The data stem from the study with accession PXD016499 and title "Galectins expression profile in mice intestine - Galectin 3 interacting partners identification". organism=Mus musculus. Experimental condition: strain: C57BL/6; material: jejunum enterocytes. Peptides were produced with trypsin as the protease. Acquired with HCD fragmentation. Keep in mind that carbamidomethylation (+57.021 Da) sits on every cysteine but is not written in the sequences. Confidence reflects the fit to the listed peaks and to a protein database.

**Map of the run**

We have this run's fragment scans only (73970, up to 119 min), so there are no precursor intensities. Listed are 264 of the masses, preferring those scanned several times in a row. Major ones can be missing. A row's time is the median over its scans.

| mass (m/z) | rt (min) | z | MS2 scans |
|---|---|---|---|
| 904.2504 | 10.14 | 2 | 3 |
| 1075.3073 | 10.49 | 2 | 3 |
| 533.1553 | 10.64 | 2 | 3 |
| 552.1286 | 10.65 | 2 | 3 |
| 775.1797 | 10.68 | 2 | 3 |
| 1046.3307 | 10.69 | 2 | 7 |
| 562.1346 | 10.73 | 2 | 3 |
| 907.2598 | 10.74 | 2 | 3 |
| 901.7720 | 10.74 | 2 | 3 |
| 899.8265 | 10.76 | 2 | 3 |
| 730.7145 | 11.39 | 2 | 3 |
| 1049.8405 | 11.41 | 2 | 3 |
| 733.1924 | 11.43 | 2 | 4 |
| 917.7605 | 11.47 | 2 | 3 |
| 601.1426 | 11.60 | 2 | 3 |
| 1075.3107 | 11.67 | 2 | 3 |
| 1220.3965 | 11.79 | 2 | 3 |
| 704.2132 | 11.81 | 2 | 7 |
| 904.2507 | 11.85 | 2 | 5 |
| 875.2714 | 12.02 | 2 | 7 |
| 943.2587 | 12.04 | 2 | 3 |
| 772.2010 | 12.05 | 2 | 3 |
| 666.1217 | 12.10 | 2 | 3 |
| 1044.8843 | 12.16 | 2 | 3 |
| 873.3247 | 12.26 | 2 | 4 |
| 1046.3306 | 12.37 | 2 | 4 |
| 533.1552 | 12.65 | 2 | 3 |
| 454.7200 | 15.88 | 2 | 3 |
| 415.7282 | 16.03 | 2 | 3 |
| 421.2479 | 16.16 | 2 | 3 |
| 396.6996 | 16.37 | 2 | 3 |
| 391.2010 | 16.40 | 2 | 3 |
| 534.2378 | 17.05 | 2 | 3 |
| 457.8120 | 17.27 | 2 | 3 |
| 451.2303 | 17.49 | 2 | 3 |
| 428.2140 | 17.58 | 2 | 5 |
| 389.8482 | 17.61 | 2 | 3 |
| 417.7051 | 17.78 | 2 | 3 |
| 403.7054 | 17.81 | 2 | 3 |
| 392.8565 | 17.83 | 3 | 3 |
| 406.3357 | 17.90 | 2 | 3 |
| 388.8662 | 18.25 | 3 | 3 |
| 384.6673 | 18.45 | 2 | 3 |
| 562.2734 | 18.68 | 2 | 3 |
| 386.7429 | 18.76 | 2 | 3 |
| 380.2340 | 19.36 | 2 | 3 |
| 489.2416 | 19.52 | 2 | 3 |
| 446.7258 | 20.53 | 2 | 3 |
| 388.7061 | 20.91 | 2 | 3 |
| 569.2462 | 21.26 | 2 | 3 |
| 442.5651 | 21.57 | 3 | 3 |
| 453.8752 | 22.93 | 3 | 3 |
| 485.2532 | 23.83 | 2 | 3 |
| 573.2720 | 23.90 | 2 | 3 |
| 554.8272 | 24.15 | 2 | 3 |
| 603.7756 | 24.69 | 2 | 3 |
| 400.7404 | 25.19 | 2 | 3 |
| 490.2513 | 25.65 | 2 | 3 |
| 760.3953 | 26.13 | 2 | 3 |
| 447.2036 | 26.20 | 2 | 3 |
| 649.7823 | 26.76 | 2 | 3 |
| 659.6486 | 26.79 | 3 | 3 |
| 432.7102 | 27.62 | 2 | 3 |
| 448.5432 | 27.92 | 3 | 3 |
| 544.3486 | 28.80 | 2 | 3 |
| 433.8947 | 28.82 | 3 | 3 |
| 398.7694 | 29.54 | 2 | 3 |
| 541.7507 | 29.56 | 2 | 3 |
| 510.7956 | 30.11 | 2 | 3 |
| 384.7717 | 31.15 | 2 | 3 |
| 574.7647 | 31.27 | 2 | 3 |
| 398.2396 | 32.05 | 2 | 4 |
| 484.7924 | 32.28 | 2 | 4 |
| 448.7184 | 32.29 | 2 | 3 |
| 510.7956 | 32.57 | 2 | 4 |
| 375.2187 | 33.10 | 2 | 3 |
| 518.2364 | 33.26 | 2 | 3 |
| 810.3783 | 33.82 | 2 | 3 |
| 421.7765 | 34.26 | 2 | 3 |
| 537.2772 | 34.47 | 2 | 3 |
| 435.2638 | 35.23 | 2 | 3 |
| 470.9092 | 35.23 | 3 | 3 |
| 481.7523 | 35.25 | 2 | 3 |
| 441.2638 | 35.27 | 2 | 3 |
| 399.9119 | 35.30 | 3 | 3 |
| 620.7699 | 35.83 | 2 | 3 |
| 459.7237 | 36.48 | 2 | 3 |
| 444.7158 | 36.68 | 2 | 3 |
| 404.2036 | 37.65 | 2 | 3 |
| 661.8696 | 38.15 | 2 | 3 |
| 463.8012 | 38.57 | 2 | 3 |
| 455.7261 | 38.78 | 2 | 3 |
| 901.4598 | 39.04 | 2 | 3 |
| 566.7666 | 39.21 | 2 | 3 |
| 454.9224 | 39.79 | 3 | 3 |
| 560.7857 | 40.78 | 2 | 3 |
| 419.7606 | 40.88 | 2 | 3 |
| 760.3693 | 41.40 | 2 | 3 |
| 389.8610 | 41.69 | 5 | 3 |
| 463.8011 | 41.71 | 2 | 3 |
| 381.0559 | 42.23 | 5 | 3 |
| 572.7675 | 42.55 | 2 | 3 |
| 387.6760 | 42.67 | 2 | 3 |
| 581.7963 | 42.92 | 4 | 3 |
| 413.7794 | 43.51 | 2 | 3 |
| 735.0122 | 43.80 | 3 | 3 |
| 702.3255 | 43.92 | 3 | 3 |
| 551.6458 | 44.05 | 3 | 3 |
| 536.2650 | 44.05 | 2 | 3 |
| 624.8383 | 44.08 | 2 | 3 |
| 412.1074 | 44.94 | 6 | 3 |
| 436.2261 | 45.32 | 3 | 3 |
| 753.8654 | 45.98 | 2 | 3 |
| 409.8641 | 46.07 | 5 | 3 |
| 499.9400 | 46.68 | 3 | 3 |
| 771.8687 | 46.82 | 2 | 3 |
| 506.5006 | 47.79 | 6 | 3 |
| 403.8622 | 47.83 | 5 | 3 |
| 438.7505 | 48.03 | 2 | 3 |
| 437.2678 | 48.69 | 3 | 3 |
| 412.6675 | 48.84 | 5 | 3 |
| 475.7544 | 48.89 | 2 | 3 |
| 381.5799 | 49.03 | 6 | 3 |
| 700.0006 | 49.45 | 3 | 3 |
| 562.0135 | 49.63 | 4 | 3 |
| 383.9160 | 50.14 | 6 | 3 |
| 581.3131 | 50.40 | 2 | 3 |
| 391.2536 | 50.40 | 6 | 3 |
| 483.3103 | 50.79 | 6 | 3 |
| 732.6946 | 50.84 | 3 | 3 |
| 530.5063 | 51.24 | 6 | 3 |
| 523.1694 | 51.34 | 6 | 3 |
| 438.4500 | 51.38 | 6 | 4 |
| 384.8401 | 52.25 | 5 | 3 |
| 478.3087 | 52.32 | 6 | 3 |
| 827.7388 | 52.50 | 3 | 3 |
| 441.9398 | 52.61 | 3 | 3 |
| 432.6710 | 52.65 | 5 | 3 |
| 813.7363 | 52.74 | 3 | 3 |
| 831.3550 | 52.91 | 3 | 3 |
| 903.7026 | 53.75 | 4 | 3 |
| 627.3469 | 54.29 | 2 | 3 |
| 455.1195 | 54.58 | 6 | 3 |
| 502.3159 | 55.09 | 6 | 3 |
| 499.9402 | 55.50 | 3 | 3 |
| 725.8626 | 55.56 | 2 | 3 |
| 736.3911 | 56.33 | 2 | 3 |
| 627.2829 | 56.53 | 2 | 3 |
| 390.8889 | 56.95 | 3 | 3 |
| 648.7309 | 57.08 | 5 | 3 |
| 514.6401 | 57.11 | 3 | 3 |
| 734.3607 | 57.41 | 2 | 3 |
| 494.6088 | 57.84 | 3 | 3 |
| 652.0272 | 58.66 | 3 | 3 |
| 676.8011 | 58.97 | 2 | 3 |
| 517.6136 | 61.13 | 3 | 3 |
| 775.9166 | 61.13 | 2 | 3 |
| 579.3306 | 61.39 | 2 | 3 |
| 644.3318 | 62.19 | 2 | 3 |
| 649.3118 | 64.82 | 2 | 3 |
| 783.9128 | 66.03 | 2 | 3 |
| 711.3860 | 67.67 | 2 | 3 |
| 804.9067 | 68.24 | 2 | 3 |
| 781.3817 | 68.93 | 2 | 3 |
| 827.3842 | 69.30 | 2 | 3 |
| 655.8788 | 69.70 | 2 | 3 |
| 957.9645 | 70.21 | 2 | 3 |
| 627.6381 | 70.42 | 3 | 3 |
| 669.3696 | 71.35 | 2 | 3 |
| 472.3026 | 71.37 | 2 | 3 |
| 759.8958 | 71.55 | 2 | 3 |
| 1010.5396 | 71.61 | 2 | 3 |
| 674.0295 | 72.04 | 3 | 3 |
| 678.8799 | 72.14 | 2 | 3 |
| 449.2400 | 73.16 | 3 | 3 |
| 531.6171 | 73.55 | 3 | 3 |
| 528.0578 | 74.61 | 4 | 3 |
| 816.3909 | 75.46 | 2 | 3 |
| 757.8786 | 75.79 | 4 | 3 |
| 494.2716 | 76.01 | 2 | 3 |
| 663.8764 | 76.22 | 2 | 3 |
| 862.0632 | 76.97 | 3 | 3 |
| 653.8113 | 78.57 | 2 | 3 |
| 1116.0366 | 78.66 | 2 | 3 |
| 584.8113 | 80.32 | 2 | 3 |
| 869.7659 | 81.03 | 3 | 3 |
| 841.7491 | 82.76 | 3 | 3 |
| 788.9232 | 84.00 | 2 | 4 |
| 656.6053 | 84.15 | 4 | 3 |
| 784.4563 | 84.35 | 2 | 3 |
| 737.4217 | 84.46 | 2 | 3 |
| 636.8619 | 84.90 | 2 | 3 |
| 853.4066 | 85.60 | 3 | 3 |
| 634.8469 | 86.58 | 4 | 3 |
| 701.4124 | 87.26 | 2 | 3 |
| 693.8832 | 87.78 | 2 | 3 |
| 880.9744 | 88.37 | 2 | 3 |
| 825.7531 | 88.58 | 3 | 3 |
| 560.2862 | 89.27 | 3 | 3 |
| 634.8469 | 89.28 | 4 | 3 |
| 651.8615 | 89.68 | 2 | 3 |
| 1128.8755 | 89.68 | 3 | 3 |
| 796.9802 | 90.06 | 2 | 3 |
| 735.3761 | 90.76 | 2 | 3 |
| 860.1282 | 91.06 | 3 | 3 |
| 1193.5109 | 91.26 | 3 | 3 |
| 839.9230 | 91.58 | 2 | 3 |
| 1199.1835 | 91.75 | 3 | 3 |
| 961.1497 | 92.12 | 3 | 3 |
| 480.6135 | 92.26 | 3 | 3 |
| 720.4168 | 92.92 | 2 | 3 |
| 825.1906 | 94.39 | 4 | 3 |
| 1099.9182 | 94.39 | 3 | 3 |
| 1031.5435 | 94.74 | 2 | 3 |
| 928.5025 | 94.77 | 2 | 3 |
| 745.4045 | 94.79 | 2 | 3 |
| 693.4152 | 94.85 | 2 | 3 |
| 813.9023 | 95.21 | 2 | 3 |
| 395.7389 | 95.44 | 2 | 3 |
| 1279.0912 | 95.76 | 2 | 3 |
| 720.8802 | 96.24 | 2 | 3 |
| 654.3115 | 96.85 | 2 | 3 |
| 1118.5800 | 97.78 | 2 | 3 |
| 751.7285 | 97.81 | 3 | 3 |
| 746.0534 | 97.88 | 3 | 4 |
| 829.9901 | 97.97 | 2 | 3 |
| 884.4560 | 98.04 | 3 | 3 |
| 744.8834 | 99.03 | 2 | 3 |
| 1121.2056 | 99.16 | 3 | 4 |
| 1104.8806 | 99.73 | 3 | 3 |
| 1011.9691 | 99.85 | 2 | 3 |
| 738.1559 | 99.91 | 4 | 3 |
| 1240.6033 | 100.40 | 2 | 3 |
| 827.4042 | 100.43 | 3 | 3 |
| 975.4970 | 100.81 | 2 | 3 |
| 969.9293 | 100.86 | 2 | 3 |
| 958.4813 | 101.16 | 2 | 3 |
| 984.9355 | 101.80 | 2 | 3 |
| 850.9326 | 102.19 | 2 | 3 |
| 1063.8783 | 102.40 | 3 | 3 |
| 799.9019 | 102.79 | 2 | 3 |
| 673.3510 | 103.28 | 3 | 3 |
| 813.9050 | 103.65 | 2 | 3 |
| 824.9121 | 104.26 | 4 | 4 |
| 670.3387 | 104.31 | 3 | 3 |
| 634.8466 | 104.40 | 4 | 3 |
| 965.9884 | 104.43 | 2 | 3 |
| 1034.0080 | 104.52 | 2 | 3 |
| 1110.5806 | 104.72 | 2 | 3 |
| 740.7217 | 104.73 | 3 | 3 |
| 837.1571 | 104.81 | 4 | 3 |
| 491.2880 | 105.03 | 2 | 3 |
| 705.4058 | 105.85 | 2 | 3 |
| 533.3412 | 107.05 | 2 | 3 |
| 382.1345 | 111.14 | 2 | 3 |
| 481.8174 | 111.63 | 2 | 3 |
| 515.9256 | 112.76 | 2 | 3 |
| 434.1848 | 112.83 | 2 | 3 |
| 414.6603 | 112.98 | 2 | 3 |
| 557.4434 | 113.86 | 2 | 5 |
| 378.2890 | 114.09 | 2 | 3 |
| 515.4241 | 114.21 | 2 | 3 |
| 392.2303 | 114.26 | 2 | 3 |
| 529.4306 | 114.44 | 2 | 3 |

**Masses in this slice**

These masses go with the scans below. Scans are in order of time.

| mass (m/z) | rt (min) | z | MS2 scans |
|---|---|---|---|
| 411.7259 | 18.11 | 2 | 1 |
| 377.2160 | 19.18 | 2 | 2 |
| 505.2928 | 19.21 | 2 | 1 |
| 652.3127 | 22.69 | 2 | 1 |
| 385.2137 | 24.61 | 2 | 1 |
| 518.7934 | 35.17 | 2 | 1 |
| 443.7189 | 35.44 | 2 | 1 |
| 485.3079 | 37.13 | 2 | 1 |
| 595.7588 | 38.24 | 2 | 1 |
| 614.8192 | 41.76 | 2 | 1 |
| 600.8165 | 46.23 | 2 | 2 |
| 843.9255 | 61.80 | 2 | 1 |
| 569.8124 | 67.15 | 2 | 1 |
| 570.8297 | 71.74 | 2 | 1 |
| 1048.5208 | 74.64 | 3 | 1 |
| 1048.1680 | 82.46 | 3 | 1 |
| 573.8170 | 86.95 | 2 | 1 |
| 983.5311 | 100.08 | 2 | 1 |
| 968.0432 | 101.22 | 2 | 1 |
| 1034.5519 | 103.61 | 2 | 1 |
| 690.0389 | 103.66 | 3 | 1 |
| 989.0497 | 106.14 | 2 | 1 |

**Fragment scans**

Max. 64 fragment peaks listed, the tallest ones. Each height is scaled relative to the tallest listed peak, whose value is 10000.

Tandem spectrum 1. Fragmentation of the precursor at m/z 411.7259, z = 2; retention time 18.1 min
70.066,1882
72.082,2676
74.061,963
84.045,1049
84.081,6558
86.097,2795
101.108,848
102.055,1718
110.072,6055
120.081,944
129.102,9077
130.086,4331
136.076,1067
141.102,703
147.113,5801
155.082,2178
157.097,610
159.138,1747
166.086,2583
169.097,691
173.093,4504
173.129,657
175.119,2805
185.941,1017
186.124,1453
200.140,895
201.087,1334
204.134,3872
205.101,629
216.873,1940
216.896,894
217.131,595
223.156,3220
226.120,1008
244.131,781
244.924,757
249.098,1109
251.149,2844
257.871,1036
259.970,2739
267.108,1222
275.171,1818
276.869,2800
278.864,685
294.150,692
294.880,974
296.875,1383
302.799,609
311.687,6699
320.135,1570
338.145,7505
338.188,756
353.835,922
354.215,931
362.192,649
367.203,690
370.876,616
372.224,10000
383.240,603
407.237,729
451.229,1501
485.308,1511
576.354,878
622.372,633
Ranked matches: {"AEHIPAGK": 0.99}
Peak annotations:
372.224,y4
129.102,y1-H2O
338.145,b3
311.687,y6^2+
84.081,immonium K-NH3
110.072,immonium H
147.113,y1
173.093,a2
130.086,y1-NH3
204.134,y2
223.156,int HI-CO
251.149,int HI
86.097,immonium L/I
70.066,immonium P
275.171,y3
102.055,immonium E
320.135,b3-H2O
485.308,y5
451.229,b4
186.124,y2-H2O
201.087,b2
267.108,int EH
249.098,int EH-H2O
84.045,immonium E-H2O
226.120,b4^2+
354.215,y4-H2O
101.108,immonium K
141.102,int PA-CO
169.097,int PA
367.203,y7-H2O^2+
622.372,y6

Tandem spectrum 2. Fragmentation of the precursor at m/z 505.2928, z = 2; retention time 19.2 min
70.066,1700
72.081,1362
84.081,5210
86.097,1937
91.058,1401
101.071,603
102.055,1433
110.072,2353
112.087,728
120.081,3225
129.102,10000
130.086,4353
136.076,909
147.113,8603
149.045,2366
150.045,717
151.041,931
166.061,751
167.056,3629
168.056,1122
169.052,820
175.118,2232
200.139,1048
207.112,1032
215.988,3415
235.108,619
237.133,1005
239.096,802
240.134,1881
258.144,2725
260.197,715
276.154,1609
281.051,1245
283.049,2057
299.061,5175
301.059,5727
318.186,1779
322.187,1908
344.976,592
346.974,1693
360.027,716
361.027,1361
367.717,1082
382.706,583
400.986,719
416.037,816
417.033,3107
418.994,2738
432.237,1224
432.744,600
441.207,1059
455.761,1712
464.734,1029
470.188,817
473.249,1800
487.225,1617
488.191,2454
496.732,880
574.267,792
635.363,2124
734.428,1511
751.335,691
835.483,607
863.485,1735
Ranked matches: {"VHRLEVEK": 0.95}
Peak annotations:
129.102,y1-H2O
147.113,y1
84.081,immonium K-NH3
130.086,y1-NH3
258.144,y2-H2O
110.072,immonium H
635.363,b5
86.097,immonium L/I
318.186,b5^2+
863.485,b7
455.761,y7^2+
276.154,y2
734.428,b6
102.055,immonium E
72.081,immonium V
432.237,b7^2+
367.717,b6^2+
237.133,b2
112.087,immonium R-NH3

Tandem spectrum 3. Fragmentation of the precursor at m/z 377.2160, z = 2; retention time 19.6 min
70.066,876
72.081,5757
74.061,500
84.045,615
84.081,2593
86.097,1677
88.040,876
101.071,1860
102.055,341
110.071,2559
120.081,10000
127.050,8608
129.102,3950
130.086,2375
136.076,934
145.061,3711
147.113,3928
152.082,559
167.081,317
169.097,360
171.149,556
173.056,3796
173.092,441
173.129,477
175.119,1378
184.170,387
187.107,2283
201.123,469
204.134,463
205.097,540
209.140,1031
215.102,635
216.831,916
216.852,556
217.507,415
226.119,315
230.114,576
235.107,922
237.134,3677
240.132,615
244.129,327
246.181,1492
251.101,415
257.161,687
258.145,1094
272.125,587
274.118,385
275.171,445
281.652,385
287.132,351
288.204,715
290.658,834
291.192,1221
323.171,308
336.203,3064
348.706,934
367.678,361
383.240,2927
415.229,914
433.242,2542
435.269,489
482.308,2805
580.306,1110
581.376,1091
Ranked matches: {"GDVVHVK": 0.99}
Peak annotations:
72.081,immonium V
129.102,y1-H2O
147.113,y1
173.056,b2
145.061,a2
336.203,int VVH
383.240,y3
482.308,y4
84.081,immonium K-NH3
110.071,immonium H
130.086,y1-NH3
246.181,y2
291.192,y5^2+
581.376,y5
348.706,y6^2+
88.040,immonium D
272.125,b3
435.269,int VVHV
244.129,a3

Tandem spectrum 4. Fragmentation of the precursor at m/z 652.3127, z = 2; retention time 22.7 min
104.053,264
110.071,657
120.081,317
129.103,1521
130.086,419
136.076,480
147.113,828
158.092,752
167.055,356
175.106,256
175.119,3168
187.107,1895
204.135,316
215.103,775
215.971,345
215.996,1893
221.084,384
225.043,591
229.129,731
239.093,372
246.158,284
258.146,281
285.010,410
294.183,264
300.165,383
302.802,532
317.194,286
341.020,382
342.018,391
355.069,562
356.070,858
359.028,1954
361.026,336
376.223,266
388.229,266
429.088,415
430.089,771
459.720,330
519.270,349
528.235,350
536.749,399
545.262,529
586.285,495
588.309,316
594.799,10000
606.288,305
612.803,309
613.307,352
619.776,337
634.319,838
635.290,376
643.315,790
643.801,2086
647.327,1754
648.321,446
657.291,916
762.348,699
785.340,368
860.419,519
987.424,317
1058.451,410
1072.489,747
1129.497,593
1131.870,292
Ranked matches: {"DVGNRDQMAAAR": 0.99}
Peak annotations:
594.799,y11^2+
175.119,y1
643.801,prec-NH3^2+
187.107,a2
647.327,y6
657.291,b6
643.315,prec-H2O^2+
215.103,b2
158.092,y1-NH3
1072.489,y10-NH3
229.129,y2-NH3
762.348,y7
1129.497,b11
545.262,y10^2+
586.285,y11-NH3^2+
1058.451,b10
536.749,y10-NH3^2+
300.165,y3-NH3
785.340,b7
519.270,y5
987.424,b9
317.194,y3
246.158,y2
388.229,y4
104.053,immonium M

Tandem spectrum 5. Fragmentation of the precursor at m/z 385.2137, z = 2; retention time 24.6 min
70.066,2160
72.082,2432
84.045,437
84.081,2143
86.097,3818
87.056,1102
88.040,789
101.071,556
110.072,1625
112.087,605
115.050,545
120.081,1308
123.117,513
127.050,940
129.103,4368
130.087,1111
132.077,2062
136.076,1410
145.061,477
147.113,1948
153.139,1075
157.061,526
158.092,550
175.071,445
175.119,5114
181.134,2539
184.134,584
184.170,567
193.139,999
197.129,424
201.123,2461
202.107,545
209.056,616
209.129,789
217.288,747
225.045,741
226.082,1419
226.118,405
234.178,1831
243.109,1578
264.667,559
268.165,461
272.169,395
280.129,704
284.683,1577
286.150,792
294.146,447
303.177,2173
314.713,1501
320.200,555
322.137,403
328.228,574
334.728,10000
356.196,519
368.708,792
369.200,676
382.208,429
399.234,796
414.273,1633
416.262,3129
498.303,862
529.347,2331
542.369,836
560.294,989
Ranked matches: {"GDVVH[Oxidation]VK": 0.40}
Peak annotations:
129.103,y1-H2O
72.082,immonium V
84.081,immonium K-NH3
147.113,y1
110.072,immonium H
130.087,y1-NH3
498.303,y4
399.234,y3
88.040,immonium D
145.061,a2
382.208,y3-NH3

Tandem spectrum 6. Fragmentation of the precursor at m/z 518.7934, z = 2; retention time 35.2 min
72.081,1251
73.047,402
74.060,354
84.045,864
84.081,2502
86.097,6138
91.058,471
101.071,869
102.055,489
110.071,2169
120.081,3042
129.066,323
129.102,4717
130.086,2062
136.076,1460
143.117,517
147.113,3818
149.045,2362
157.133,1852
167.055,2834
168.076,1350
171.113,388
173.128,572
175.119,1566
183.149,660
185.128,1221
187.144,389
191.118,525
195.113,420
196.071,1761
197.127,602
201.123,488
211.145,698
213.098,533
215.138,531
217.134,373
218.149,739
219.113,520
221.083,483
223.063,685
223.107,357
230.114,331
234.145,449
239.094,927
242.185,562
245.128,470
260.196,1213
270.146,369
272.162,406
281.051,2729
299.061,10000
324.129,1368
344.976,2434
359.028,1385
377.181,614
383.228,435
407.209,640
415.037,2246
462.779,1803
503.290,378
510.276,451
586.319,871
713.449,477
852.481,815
Ranked matches: none found

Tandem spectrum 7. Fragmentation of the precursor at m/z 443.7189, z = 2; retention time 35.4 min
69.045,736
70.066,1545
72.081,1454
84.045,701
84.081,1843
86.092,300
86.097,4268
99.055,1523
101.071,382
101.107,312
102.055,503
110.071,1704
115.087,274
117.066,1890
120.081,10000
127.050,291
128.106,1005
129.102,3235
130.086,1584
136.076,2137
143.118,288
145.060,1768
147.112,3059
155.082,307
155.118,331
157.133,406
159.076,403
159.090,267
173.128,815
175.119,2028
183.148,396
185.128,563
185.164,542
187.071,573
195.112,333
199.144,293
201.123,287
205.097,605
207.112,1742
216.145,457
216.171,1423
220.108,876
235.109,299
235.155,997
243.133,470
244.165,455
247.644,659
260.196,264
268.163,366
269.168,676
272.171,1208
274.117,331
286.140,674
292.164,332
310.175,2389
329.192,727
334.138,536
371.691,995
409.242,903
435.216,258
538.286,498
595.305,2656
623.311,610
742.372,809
Ranked matches: {"GSFGEVYK": 0.99}
Peak annotations:
120.081,immonium F
129.102,y1-H2O
147.112,y1
595.305,y5
310.175,y2
136.076,immonium Y
117.066,a2
84.081,immonium K-NH3
145.060,b2
207.112,int SF-CO
130.086,y1-NH3
72.081,immonium V
371.691,y6^2+
409.242,y3
742.372,y6
84.045,immonium E-H2O
286.140,int GEV
205.097,int FG
187.071,int GE
334.138,int FGE
102.055,immonium E
538.286,y4
159.076,int GE-CO
292.164,y2-H2O
274.117,b3-H2O
101.107,immonium K
235.109,int SF
127.050,b2-H2O

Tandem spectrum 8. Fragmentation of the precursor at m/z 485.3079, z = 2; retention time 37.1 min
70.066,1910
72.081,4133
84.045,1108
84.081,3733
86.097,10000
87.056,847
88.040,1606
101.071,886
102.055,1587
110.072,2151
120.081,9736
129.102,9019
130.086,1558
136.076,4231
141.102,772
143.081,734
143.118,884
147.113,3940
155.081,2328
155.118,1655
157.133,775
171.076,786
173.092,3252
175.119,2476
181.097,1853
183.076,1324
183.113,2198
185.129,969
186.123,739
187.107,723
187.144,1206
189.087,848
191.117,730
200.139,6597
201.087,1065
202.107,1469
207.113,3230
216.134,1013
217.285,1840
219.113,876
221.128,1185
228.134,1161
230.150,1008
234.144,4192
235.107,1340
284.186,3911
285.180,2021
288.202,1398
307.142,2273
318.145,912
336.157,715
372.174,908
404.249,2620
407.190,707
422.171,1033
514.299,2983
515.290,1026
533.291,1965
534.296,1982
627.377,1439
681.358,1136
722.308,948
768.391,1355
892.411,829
Ranked matches: {"ITKLPELR": 0.98}
Peak annotations:
86.097,immonium L/I
84.081,immonium K-NH3
514.299,y4
175.119,y1
70.066,immonium P
102.055,immonium E
627.377,y5
288.202,y2
187.144,a2
84.045,immonium E-H2O

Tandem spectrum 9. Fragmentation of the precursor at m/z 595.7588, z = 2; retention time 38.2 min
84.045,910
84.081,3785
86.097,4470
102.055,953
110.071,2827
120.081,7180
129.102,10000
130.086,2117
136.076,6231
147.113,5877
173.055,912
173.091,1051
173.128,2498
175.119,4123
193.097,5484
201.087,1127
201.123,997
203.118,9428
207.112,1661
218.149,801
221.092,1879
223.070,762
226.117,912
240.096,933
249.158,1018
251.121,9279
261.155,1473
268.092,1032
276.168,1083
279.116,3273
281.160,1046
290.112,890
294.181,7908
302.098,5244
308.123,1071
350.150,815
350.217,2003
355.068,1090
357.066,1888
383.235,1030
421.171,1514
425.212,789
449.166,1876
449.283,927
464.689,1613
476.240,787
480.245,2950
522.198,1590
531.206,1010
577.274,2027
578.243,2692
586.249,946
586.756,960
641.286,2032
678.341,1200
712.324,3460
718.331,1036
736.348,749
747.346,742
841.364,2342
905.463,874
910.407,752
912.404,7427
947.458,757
Ranked matches: {"FMAEASESYR": 0.99}
Peak annotations:
251.121,a2
912.404,y8
120.081,immonium F
136.076,immonium Y
175.119,y1
712.324,y6
279.116,b2
841.364,y7
641.286,y5
586.756,prec-H2O^2+
102.055,immonium E
84.045,immonium E-H2O
350.150,b3
425.212,y3

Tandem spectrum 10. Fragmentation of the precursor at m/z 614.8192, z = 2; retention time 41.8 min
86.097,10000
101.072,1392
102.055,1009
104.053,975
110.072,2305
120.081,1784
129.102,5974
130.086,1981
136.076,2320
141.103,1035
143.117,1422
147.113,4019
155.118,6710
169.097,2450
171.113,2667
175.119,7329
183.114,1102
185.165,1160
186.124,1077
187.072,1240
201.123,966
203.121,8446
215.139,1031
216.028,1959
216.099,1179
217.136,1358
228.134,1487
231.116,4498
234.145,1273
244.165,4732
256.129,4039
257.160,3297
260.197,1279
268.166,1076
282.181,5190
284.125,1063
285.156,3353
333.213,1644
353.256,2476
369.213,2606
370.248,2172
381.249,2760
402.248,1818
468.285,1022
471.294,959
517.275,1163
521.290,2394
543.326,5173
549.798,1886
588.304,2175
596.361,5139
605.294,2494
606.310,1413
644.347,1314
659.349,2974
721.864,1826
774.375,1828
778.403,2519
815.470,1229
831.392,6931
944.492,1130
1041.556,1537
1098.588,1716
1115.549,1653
Ranked matches: {"IGGGLGDAADVQR": 0.99}
Peak annotations:
86.097,immonium L/I
175.119,y1
831.392,y8
285.156,b4
257.160,a4
659.349,y6
171.113,b2
588.304,y5
774.375,y7
402.248,y3
1115.549,y12
228.134,b3
143.117,a2
606.310,prec-NH3^2+
101.072,immonium Q
517.275,y4
944.492,y9

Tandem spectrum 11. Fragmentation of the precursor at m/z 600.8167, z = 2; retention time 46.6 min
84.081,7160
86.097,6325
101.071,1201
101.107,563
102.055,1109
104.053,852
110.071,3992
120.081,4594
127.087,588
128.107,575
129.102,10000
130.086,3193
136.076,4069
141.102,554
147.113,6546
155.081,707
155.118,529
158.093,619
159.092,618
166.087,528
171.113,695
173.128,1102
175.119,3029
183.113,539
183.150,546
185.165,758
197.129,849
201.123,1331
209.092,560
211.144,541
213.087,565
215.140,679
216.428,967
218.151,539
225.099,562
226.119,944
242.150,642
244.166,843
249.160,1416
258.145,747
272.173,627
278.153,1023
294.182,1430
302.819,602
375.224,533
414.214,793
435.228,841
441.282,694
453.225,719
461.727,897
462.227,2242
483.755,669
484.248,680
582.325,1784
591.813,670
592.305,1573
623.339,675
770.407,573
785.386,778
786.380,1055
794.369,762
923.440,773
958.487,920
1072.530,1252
Ranked matches: {"KNSTFSELFK": 0.99}
Peak annotations:
129.102,y1-H2O
84.081,immonium K-NH3
147.113,y1
86.097,immonium L/I
120.081,immonium F
130.086,y1-NH3
592.305,prec-NH3^2+
294.182,y2
1072.530,y9
102.055,immonium E
226.119,b2-NH3
958.487,y8
794.369,b7
623.339,y5
591.813,prec-H2O^2+
770.407,y6
101.107,a1

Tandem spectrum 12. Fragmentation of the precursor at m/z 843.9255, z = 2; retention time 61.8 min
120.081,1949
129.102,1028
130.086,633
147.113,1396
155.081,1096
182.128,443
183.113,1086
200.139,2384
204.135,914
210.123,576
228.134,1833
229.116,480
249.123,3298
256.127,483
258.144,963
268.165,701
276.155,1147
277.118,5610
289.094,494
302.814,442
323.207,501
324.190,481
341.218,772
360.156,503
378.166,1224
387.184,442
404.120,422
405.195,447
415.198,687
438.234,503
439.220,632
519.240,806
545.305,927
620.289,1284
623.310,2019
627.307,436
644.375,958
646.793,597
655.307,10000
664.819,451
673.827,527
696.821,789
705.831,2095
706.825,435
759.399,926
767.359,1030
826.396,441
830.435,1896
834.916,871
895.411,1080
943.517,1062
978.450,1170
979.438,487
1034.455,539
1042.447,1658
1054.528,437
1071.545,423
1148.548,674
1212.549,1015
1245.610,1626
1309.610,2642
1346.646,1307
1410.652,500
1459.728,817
Ranked matches: {"QVIDCQLADVNNLGK": 0.99}
Peak annotations:
200.139,a2
830.435,y8
228.134,b2
147.113,y1
1346.646,y12
943.517,y9
129.102,y1-H2O
644.375,y6
545.305,y5
759.399,y7
204.135,y2
834.916,prec-H2O^2+
1459.728,y13
341.218,b3
130.086,y1-NH3
439.220,b4-NH3
210.123,b2-H2O
673.827,y12^2+
438.234,b4-H2O
323.207,b3-H2O
324.190,b3-NH3
664.819,y12-H2O^2+
Probably co-isolated: FETPGIM[Oxidation]QFTNEEK/2 at m/z 843.89, with y2 276.155, b2 277.118, b3 378.166, y3 405.195, y4 519.240, y5 620.289, y6 767.359, y7 895.411, y8 1042.447, y11 1309.610, y12 1410.652

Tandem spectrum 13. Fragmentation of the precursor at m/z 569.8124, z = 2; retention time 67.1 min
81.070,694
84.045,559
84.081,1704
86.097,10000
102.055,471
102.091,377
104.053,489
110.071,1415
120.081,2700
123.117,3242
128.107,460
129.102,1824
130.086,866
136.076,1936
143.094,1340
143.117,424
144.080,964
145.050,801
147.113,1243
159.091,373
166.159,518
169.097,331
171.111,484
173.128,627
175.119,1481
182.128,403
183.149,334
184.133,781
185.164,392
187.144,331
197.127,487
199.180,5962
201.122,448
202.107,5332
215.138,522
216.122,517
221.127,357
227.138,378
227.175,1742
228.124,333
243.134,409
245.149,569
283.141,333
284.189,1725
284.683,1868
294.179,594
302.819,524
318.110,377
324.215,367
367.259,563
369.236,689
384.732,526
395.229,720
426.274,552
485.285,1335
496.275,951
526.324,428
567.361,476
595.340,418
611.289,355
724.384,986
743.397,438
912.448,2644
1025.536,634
Ranked matches: {"ILGMEVTTFK": 0.99}
Peak annotations:
86.097,immonium L/I
199.180,a2
120.081,immonium F
912.448,y8
129.102,y1-H2O
227.175,b2
84.081,immonium K-NH3
147.113,y1
724.384,y6
496.275,y4
130.086,y1-NH3
395.229,y3
1025.536,y9
173.128,int VT-CO
294.179,y2
84.045,immonium E-H2O
104.053,immonium M
171.111,int LG
102.055,immonium E
201.122,int VT
143.117,int LG-CO
595.340,y5
318.110,int GME

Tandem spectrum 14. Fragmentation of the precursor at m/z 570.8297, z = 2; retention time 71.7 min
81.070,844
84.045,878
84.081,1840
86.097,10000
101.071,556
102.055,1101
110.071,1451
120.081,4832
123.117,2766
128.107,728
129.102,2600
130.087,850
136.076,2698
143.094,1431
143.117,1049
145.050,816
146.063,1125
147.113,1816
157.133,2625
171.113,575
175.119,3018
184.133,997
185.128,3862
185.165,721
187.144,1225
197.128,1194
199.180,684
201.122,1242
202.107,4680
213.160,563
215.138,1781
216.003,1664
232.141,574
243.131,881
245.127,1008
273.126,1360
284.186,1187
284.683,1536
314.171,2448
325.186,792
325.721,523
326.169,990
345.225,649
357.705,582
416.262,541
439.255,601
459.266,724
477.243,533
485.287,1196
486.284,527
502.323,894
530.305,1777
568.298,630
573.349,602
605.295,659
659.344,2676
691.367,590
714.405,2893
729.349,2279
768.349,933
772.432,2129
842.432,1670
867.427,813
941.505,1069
Ranked matches: {"LAEIPDLLEK": 0.99}
Peak annotations:
86.097,immonium L/I
185.128,b2
714.405,y6
157.133,a2
129.102,y1-H2O
314.171,b3
84.081,immonium K-NH3
147.113,y1
102.055,immonium E
326.169,int IPD
502.323,y4
84.045,immonium E-H2O
130.087,y1-NH3
568.298,int PDLLE
439.255,int IPDL
357.705,y6^2+
Probably co-isolated: SNRLEELVLENAGLR/3 at m/z 571.65, with y1 175.119, y3 345.225, y4 416.262, y5 530.305, y6 659.344, b6 729.349, y7 772.432, b7 842.432, b8 941.505

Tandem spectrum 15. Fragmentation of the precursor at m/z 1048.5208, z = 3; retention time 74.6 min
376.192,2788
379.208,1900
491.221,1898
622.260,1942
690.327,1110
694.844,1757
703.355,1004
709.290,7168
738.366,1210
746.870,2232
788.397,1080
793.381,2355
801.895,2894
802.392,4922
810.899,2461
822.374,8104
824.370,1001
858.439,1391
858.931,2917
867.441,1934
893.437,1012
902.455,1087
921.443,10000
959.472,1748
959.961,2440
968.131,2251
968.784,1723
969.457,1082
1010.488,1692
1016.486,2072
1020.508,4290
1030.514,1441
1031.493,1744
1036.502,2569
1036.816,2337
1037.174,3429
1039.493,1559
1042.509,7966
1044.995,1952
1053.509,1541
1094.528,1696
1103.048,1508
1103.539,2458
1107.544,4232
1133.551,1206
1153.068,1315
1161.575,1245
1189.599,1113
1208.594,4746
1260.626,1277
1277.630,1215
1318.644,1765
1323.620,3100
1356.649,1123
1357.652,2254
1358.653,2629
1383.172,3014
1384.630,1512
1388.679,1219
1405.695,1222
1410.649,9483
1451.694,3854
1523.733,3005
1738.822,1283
Ranked matches: {"QIHEEEIRELQSQISDTSVVLSMDNSR": 0.90}
Peak annotations:
921.443,y8
1410.649,y13
822.374,y7
1042.509,prec-H2O^3+
709.290,y6
802.392,b13-NH3^2+
1208.594,y11
1020.508,y9
1107.544,y10
1451.694,y25^2+
1323.620,y12
1383.172,y24^2+
1523.733,y14
858.931,b14-NH3^2+
801.895,b13-H2O^2+
376.192,y3
810.899,b13^2+
1103.539,b19-NH3^2+
959.961,b16-NH3^2+
968.131,y25^3+
746.870,b12^2+
622.260,y5
867.441,b14^2+
379.208,b3
491.221,y4
1318.644,y23^2+
694.844,b11-NH3^2+
959.472,b16-H2O^2+
1010.488,b17-NH3^2+
1053.509,b18-H2O^2+
1103.048,b19-H2O^2+
858.439,b14-H2O^2+
1153.068,b20-NH3^2+
1738.822,y16
1260.626,b10-NH3
1161.575,b20^2+
1405.695,b11
1388.679,b11-NH3
738.366,b12-NH3^2+
1189.599,y21^2+
703.355,b11^2+

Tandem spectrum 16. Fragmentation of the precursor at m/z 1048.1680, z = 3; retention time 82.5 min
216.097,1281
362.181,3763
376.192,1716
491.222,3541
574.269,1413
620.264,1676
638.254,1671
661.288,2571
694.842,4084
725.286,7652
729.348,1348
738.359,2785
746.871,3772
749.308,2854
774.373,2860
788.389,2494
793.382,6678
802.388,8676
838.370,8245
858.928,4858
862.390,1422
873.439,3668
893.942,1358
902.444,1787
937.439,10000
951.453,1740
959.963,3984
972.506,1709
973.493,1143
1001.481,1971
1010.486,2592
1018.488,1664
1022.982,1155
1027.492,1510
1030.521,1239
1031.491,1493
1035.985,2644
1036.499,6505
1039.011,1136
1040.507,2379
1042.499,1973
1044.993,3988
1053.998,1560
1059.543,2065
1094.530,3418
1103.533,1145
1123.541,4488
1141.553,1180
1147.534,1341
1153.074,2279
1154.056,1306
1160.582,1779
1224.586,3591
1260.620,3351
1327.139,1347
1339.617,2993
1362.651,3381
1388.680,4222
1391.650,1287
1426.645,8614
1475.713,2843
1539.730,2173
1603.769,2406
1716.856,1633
Ranked matches: {"[Gln->pyro-Glu]-QIHEEEIRELQSQISDTSVVLSM[Oxidation]DNSR": 0.99}
Peak annotations:
937.439,y8
802.388,b13^2+
1426.645,y13
838.370,y7
725.286,y6
793.382,b13-H2O^2+
1036.499,y9
858.928,b14^2+
1123.541,y10
1388.680,b11
694.842,b11^2+
1044.993,b18-H2O^2+
959.963,b16^2+
362.181,b3
873.439,y8-CH4SO
1224.586,y11
491.222,b4
1094.530,b19-H2O^2+
1362.651,y13-CH4SO
1260.620,b10
1339.617,y12
774.373,y7-CH4SO
749.308,b6
1475.713,b12
738.359,b12^2+
1010.486,b17^2+
661.288,y6-CH4SO
1603.769,b13
1153.074,b20^2+
1539.730,y14
1059.543,y10-CH4SO
1042.499,prec-NH3^3+
902.444,b15^2+
1160.582,y11-CH4SO
951.453,b16-NH3^2+
376.192,y3
972.506,y9-CH4SO
620.264,b5
638.254,y5
1018.488,b8
1716.856,b14
1053.998,b18^2+
862.390,b7
574.269,b9^2+
729.348,b12-H2O^2+
1147.534,b9
216.097,int QS
1103.533,b19^2+

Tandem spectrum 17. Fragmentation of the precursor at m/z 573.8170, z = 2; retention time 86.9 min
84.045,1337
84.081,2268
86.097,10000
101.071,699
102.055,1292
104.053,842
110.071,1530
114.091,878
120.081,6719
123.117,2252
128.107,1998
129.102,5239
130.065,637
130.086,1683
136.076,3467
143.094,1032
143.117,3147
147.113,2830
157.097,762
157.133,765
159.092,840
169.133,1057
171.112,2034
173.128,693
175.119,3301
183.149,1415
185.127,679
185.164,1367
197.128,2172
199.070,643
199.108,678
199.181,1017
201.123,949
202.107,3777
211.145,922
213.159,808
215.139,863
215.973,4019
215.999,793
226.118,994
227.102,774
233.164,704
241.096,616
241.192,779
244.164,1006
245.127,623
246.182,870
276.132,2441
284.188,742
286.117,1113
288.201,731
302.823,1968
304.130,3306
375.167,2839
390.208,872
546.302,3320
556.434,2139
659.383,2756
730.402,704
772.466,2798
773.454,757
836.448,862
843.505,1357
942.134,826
Ranked matches: {"[Acetyl]-NFALLGVGTGR": 0.80}
Peak annotations:
86.097,immonium L/I
120.081,immonium F
546.302,y6
304.130,b2
175.119,y1
375.167,b3
772.466,y8
659.383,y7
276.132,a2
843.505,y9
286.117,b2-H2O
390.208,y4

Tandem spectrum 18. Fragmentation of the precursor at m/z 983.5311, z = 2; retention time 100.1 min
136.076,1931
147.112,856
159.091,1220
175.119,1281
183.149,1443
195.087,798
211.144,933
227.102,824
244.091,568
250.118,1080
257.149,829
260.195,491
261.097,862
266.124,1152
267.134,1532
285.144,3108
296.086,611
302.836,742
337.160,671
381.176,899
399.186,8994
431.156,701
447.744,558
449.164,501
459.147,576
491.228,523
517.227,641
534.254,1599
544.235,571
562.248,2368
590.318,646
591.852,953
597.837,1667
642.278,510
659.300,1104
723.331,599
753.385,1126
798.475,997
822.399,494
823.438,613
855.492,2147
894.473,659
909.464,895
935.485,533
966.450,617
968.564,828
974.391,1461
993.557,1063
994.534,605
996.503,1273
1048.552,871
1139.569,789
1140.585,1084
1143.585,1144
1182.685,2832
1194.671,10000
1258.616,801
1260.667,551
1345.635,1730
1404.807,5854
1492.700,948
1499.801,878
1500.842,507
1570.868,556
Ranked matches: {"[Acetyl]-LENYPIPELGPNDVLLK": 0.80}
Peak annotations:
1194.671,y11
399.186,b3
1404.807,y13
285.144,b2
562.248,b4
855.492,y8
136.076,immonium Y
597.837,y11^2+
534.254,a4
267.134,b2-H2O
183.149,int PI-CO
659.300,b5
798.475,y7
211.144,int PI
381.176,b3-H2O
147.112,y1
257.149,a2
227.102,int PE
544.235,b4-H2O
244.091,int EN
642.278,b5-NH3
260.195,y2

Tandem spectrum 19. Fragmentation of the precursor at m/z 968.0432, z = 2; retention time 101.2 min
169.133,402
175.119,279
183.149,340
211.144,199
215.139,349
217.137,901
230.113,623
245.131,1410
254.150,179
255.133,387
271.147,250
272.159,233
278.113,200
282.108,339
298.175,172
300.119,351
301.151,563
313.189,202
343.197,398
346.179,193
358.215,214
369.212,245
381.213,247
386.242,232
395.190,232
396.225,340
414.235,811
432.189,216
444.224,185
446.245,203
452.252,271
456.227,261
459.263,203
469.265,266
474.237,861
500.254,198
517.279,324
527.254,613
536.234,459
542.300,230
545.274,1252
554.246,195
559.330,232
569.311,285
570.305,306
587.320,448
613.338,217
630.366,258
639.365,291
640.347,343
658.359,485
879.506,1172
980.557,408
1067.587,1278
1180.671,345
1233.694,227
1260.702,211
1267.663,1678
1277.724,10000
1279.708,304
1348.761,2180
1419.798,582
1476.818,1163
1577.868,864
Ranked matches: {"LMITGAAPISTPVLTFFR": 0.99}
Peak annotations:
1277.724,y11
1348.761,y12
245.131,b2
1067.587,y9
879.506,y7
1476.818,y14
217.137,a2
1577.868,y15
230.113,int TGA
1419.798,y13
301.151,int TGAA
658.359,b7
587.320,b6
980.557,y8
343.197,int ITGA
215.139,int IT
1180.671,y10
640.347,b7-H2O
183.149,int PI-CO
570.305,y4
639.365,y11^2+
569.311,b6-H2O
175.119,y1
630.366,y11-H2O^2+
369.212,int APIS
272.159,int ITG
559.330,a6
358.215,b3
1260.702,y11-NH3
459.263,b4
211.144,int PI
346.179,int MIT
254.150,int ITG-H2O
298.175,int PIS

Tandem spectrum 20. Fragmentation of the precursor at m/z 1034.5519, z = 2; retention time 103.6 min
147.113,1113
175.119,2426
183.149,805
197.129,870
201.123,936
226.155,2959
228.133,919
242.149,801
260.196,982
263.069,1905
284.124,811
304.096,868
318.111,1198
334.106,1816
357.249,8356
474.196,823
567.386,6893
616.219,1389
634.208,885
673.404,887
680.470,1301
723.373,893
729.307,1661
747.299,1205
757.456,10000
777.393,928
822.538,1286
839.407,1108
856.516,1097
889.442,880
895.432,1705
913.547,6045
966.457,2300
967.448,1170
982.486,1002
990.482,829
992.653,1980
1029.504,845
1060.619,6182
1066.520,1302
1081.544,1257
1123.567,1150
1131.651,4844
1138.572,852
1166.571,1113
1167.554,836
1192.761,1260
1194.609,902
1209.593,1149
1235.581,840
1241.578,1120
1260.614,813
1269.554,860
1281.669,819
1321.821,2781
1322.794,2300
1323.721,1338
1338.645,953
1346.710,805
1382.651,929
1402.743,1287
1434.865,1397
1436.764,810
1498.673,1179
Ranked matches: {"GTDECAIESIAVAAIPIPKL": 0.90}
Peak annotations:
357.249,y3
567.386,y5
1321.821,y13
992.653,y10
1434.865,y14
680.470,y6
822.538,y8
1192.761,y12
747.299,b7
260.196,y2
634.208,b6
242.149,int AVA

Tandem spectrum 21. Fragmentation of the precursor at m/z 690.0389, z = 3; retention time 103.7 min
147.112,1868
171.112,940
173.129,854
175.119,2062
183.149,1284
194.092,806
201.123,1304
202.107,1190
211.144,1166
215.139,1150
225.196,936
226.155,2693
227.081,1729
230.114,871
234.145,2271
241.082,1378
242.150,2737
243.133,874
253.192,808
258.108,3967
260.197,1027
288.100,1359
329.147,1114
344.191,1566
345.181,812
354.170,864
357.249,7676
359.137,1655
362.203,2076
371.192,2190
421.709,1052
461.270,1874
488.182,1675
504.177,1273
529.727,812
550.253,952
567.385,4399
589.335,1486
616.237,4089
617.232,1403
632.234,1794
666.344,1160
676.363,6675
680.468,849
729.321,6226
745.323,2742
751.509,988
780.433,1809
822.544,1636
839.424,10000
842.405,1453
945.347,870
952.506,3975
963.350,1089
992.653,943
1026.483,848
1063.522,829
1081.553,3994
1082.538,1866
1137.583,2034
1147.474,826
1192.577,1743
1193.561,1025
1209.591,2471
The same neutral mass as scan 20, at another charge and at about the same time. Shared peaks include scan 20's y2, y3, y5, y6, y8 and y10.
Ranked matches: {"GTDECAIESIAVAAIPIPKL": 0.90}
Peak annotations:
357.249,y3
567.385,y5
822.544,y8
260.197,y2
751.509,y7
992.653,y10
945.347,b9-H2O
680.468,y6
1147.474,b11

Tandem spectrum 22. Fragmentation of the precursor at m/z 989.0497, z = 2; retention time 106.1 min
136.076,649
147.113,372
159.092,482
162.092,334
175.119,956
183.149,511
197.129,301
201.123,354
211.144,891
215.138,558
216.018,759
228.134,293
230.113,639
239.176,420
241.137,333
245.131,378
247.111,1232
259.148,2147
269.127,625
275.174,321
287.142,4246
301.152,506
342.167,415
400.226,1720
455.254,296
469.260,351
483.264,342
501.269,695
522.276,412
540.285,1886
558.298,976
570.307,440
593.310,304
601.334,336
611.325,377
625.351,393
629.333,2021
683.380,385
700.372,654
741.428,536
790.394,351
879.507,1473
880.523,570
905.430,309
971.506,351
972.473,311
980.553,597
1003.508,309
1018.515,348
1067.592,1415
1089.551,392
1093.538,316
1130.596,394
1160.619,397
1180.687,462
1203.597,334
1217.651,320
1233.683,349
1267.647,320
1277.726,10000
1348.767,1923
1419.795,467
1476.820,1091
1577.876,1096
Relative to scan 19, this peptide measures about 42.01 Da heavier. The peaks in common include scan 19's y8, y9, y10, y11, y12, y13, y14 and y15. Shifted by that mass: that scan's b2 to 287.142, b3 to 400.226, b4 to 501.269, b6 to 629.333, b7 to 700.372.
Ranked matches: {"[Acetyl]-LMITGAAPISTPVLTFFR": 0.85}
Peak annotations:
1277.726,y11
287.142,b2
259.148,a2
629.333,b6
1348.767,y12
540.285,b5-H2O
400.226,b3
879.507,y7
1067.592,y9
1577.876,y15
1476.820,y14
558.298,b5
175.119,y1
211.144,int PI
501.269,b4
700.372,b7
230.113,int TGA
269.127,b2-H2O
980.553,y8
215.138,int IT
183.149,int PI-CO
301.152,int TGAA
1419.795,y13
1180.687,y10
570.307,y4
683.380,y5
245.131,int MI
611.325,b6-H2O
201.123,int IS
469.260,y3
483.264,b4-H2O
601.334,a6
197.129,int PV

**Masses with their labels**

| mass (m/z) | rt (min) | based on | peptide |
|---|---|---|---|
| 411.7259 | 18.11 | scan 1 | AEHIPAGK |
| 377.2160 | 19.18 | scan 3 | GDVVHVK |
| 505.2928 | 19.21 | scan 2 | VHRLEVEK |
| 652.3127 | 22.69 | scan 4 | DVGNRDQMAAAR |
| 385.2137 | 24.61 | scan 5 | GDVVH[Oxidation]VK (only a guess) |
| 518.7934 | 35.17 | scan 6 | no label |
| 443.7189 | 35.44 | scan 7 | GSFGEVYK |
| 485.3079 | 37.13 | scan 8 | ITKLPELR |
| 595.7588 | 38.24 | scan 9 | FMAEASESYR |
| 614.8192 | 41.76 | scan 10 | IGGGLGDAADVQR |
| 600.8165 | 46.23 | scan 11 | KNSTFSELFK |
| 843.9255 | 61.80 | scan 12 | QVIDCQLADVNNLGK |
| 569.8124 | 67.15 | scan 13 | ILGMEVTTFK |
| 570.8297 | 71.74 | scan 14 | LAEIPDLLEK |
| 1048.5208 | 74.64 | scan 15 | QIHEEEIRELQSQISDTSVVLSMDNSR |
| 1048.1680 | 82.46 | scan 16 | [Gln->pyro-Glu]-QIHEEEIRELQSQISDTSVVLSM[Oxidation]DNSR |
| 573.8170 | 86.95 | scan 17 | [Acetyl]-NFALLGVGTGR (uncertain) |
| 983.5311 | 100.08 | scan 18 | [Acetyl]-LENYPIPELGPNDVLLK (uncertain) |
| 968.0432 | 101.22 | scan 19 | LMITGAAPISTPVLTFFR |
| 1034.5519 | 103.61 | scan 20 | GTDECAIESIAVAAIPIPKL |
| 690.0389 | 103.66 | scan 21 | GTDECAIESIAVAAIPIPKL |
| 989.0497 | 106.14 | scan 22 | [Acetyl]-LMITGAAPISTPVLTFFR |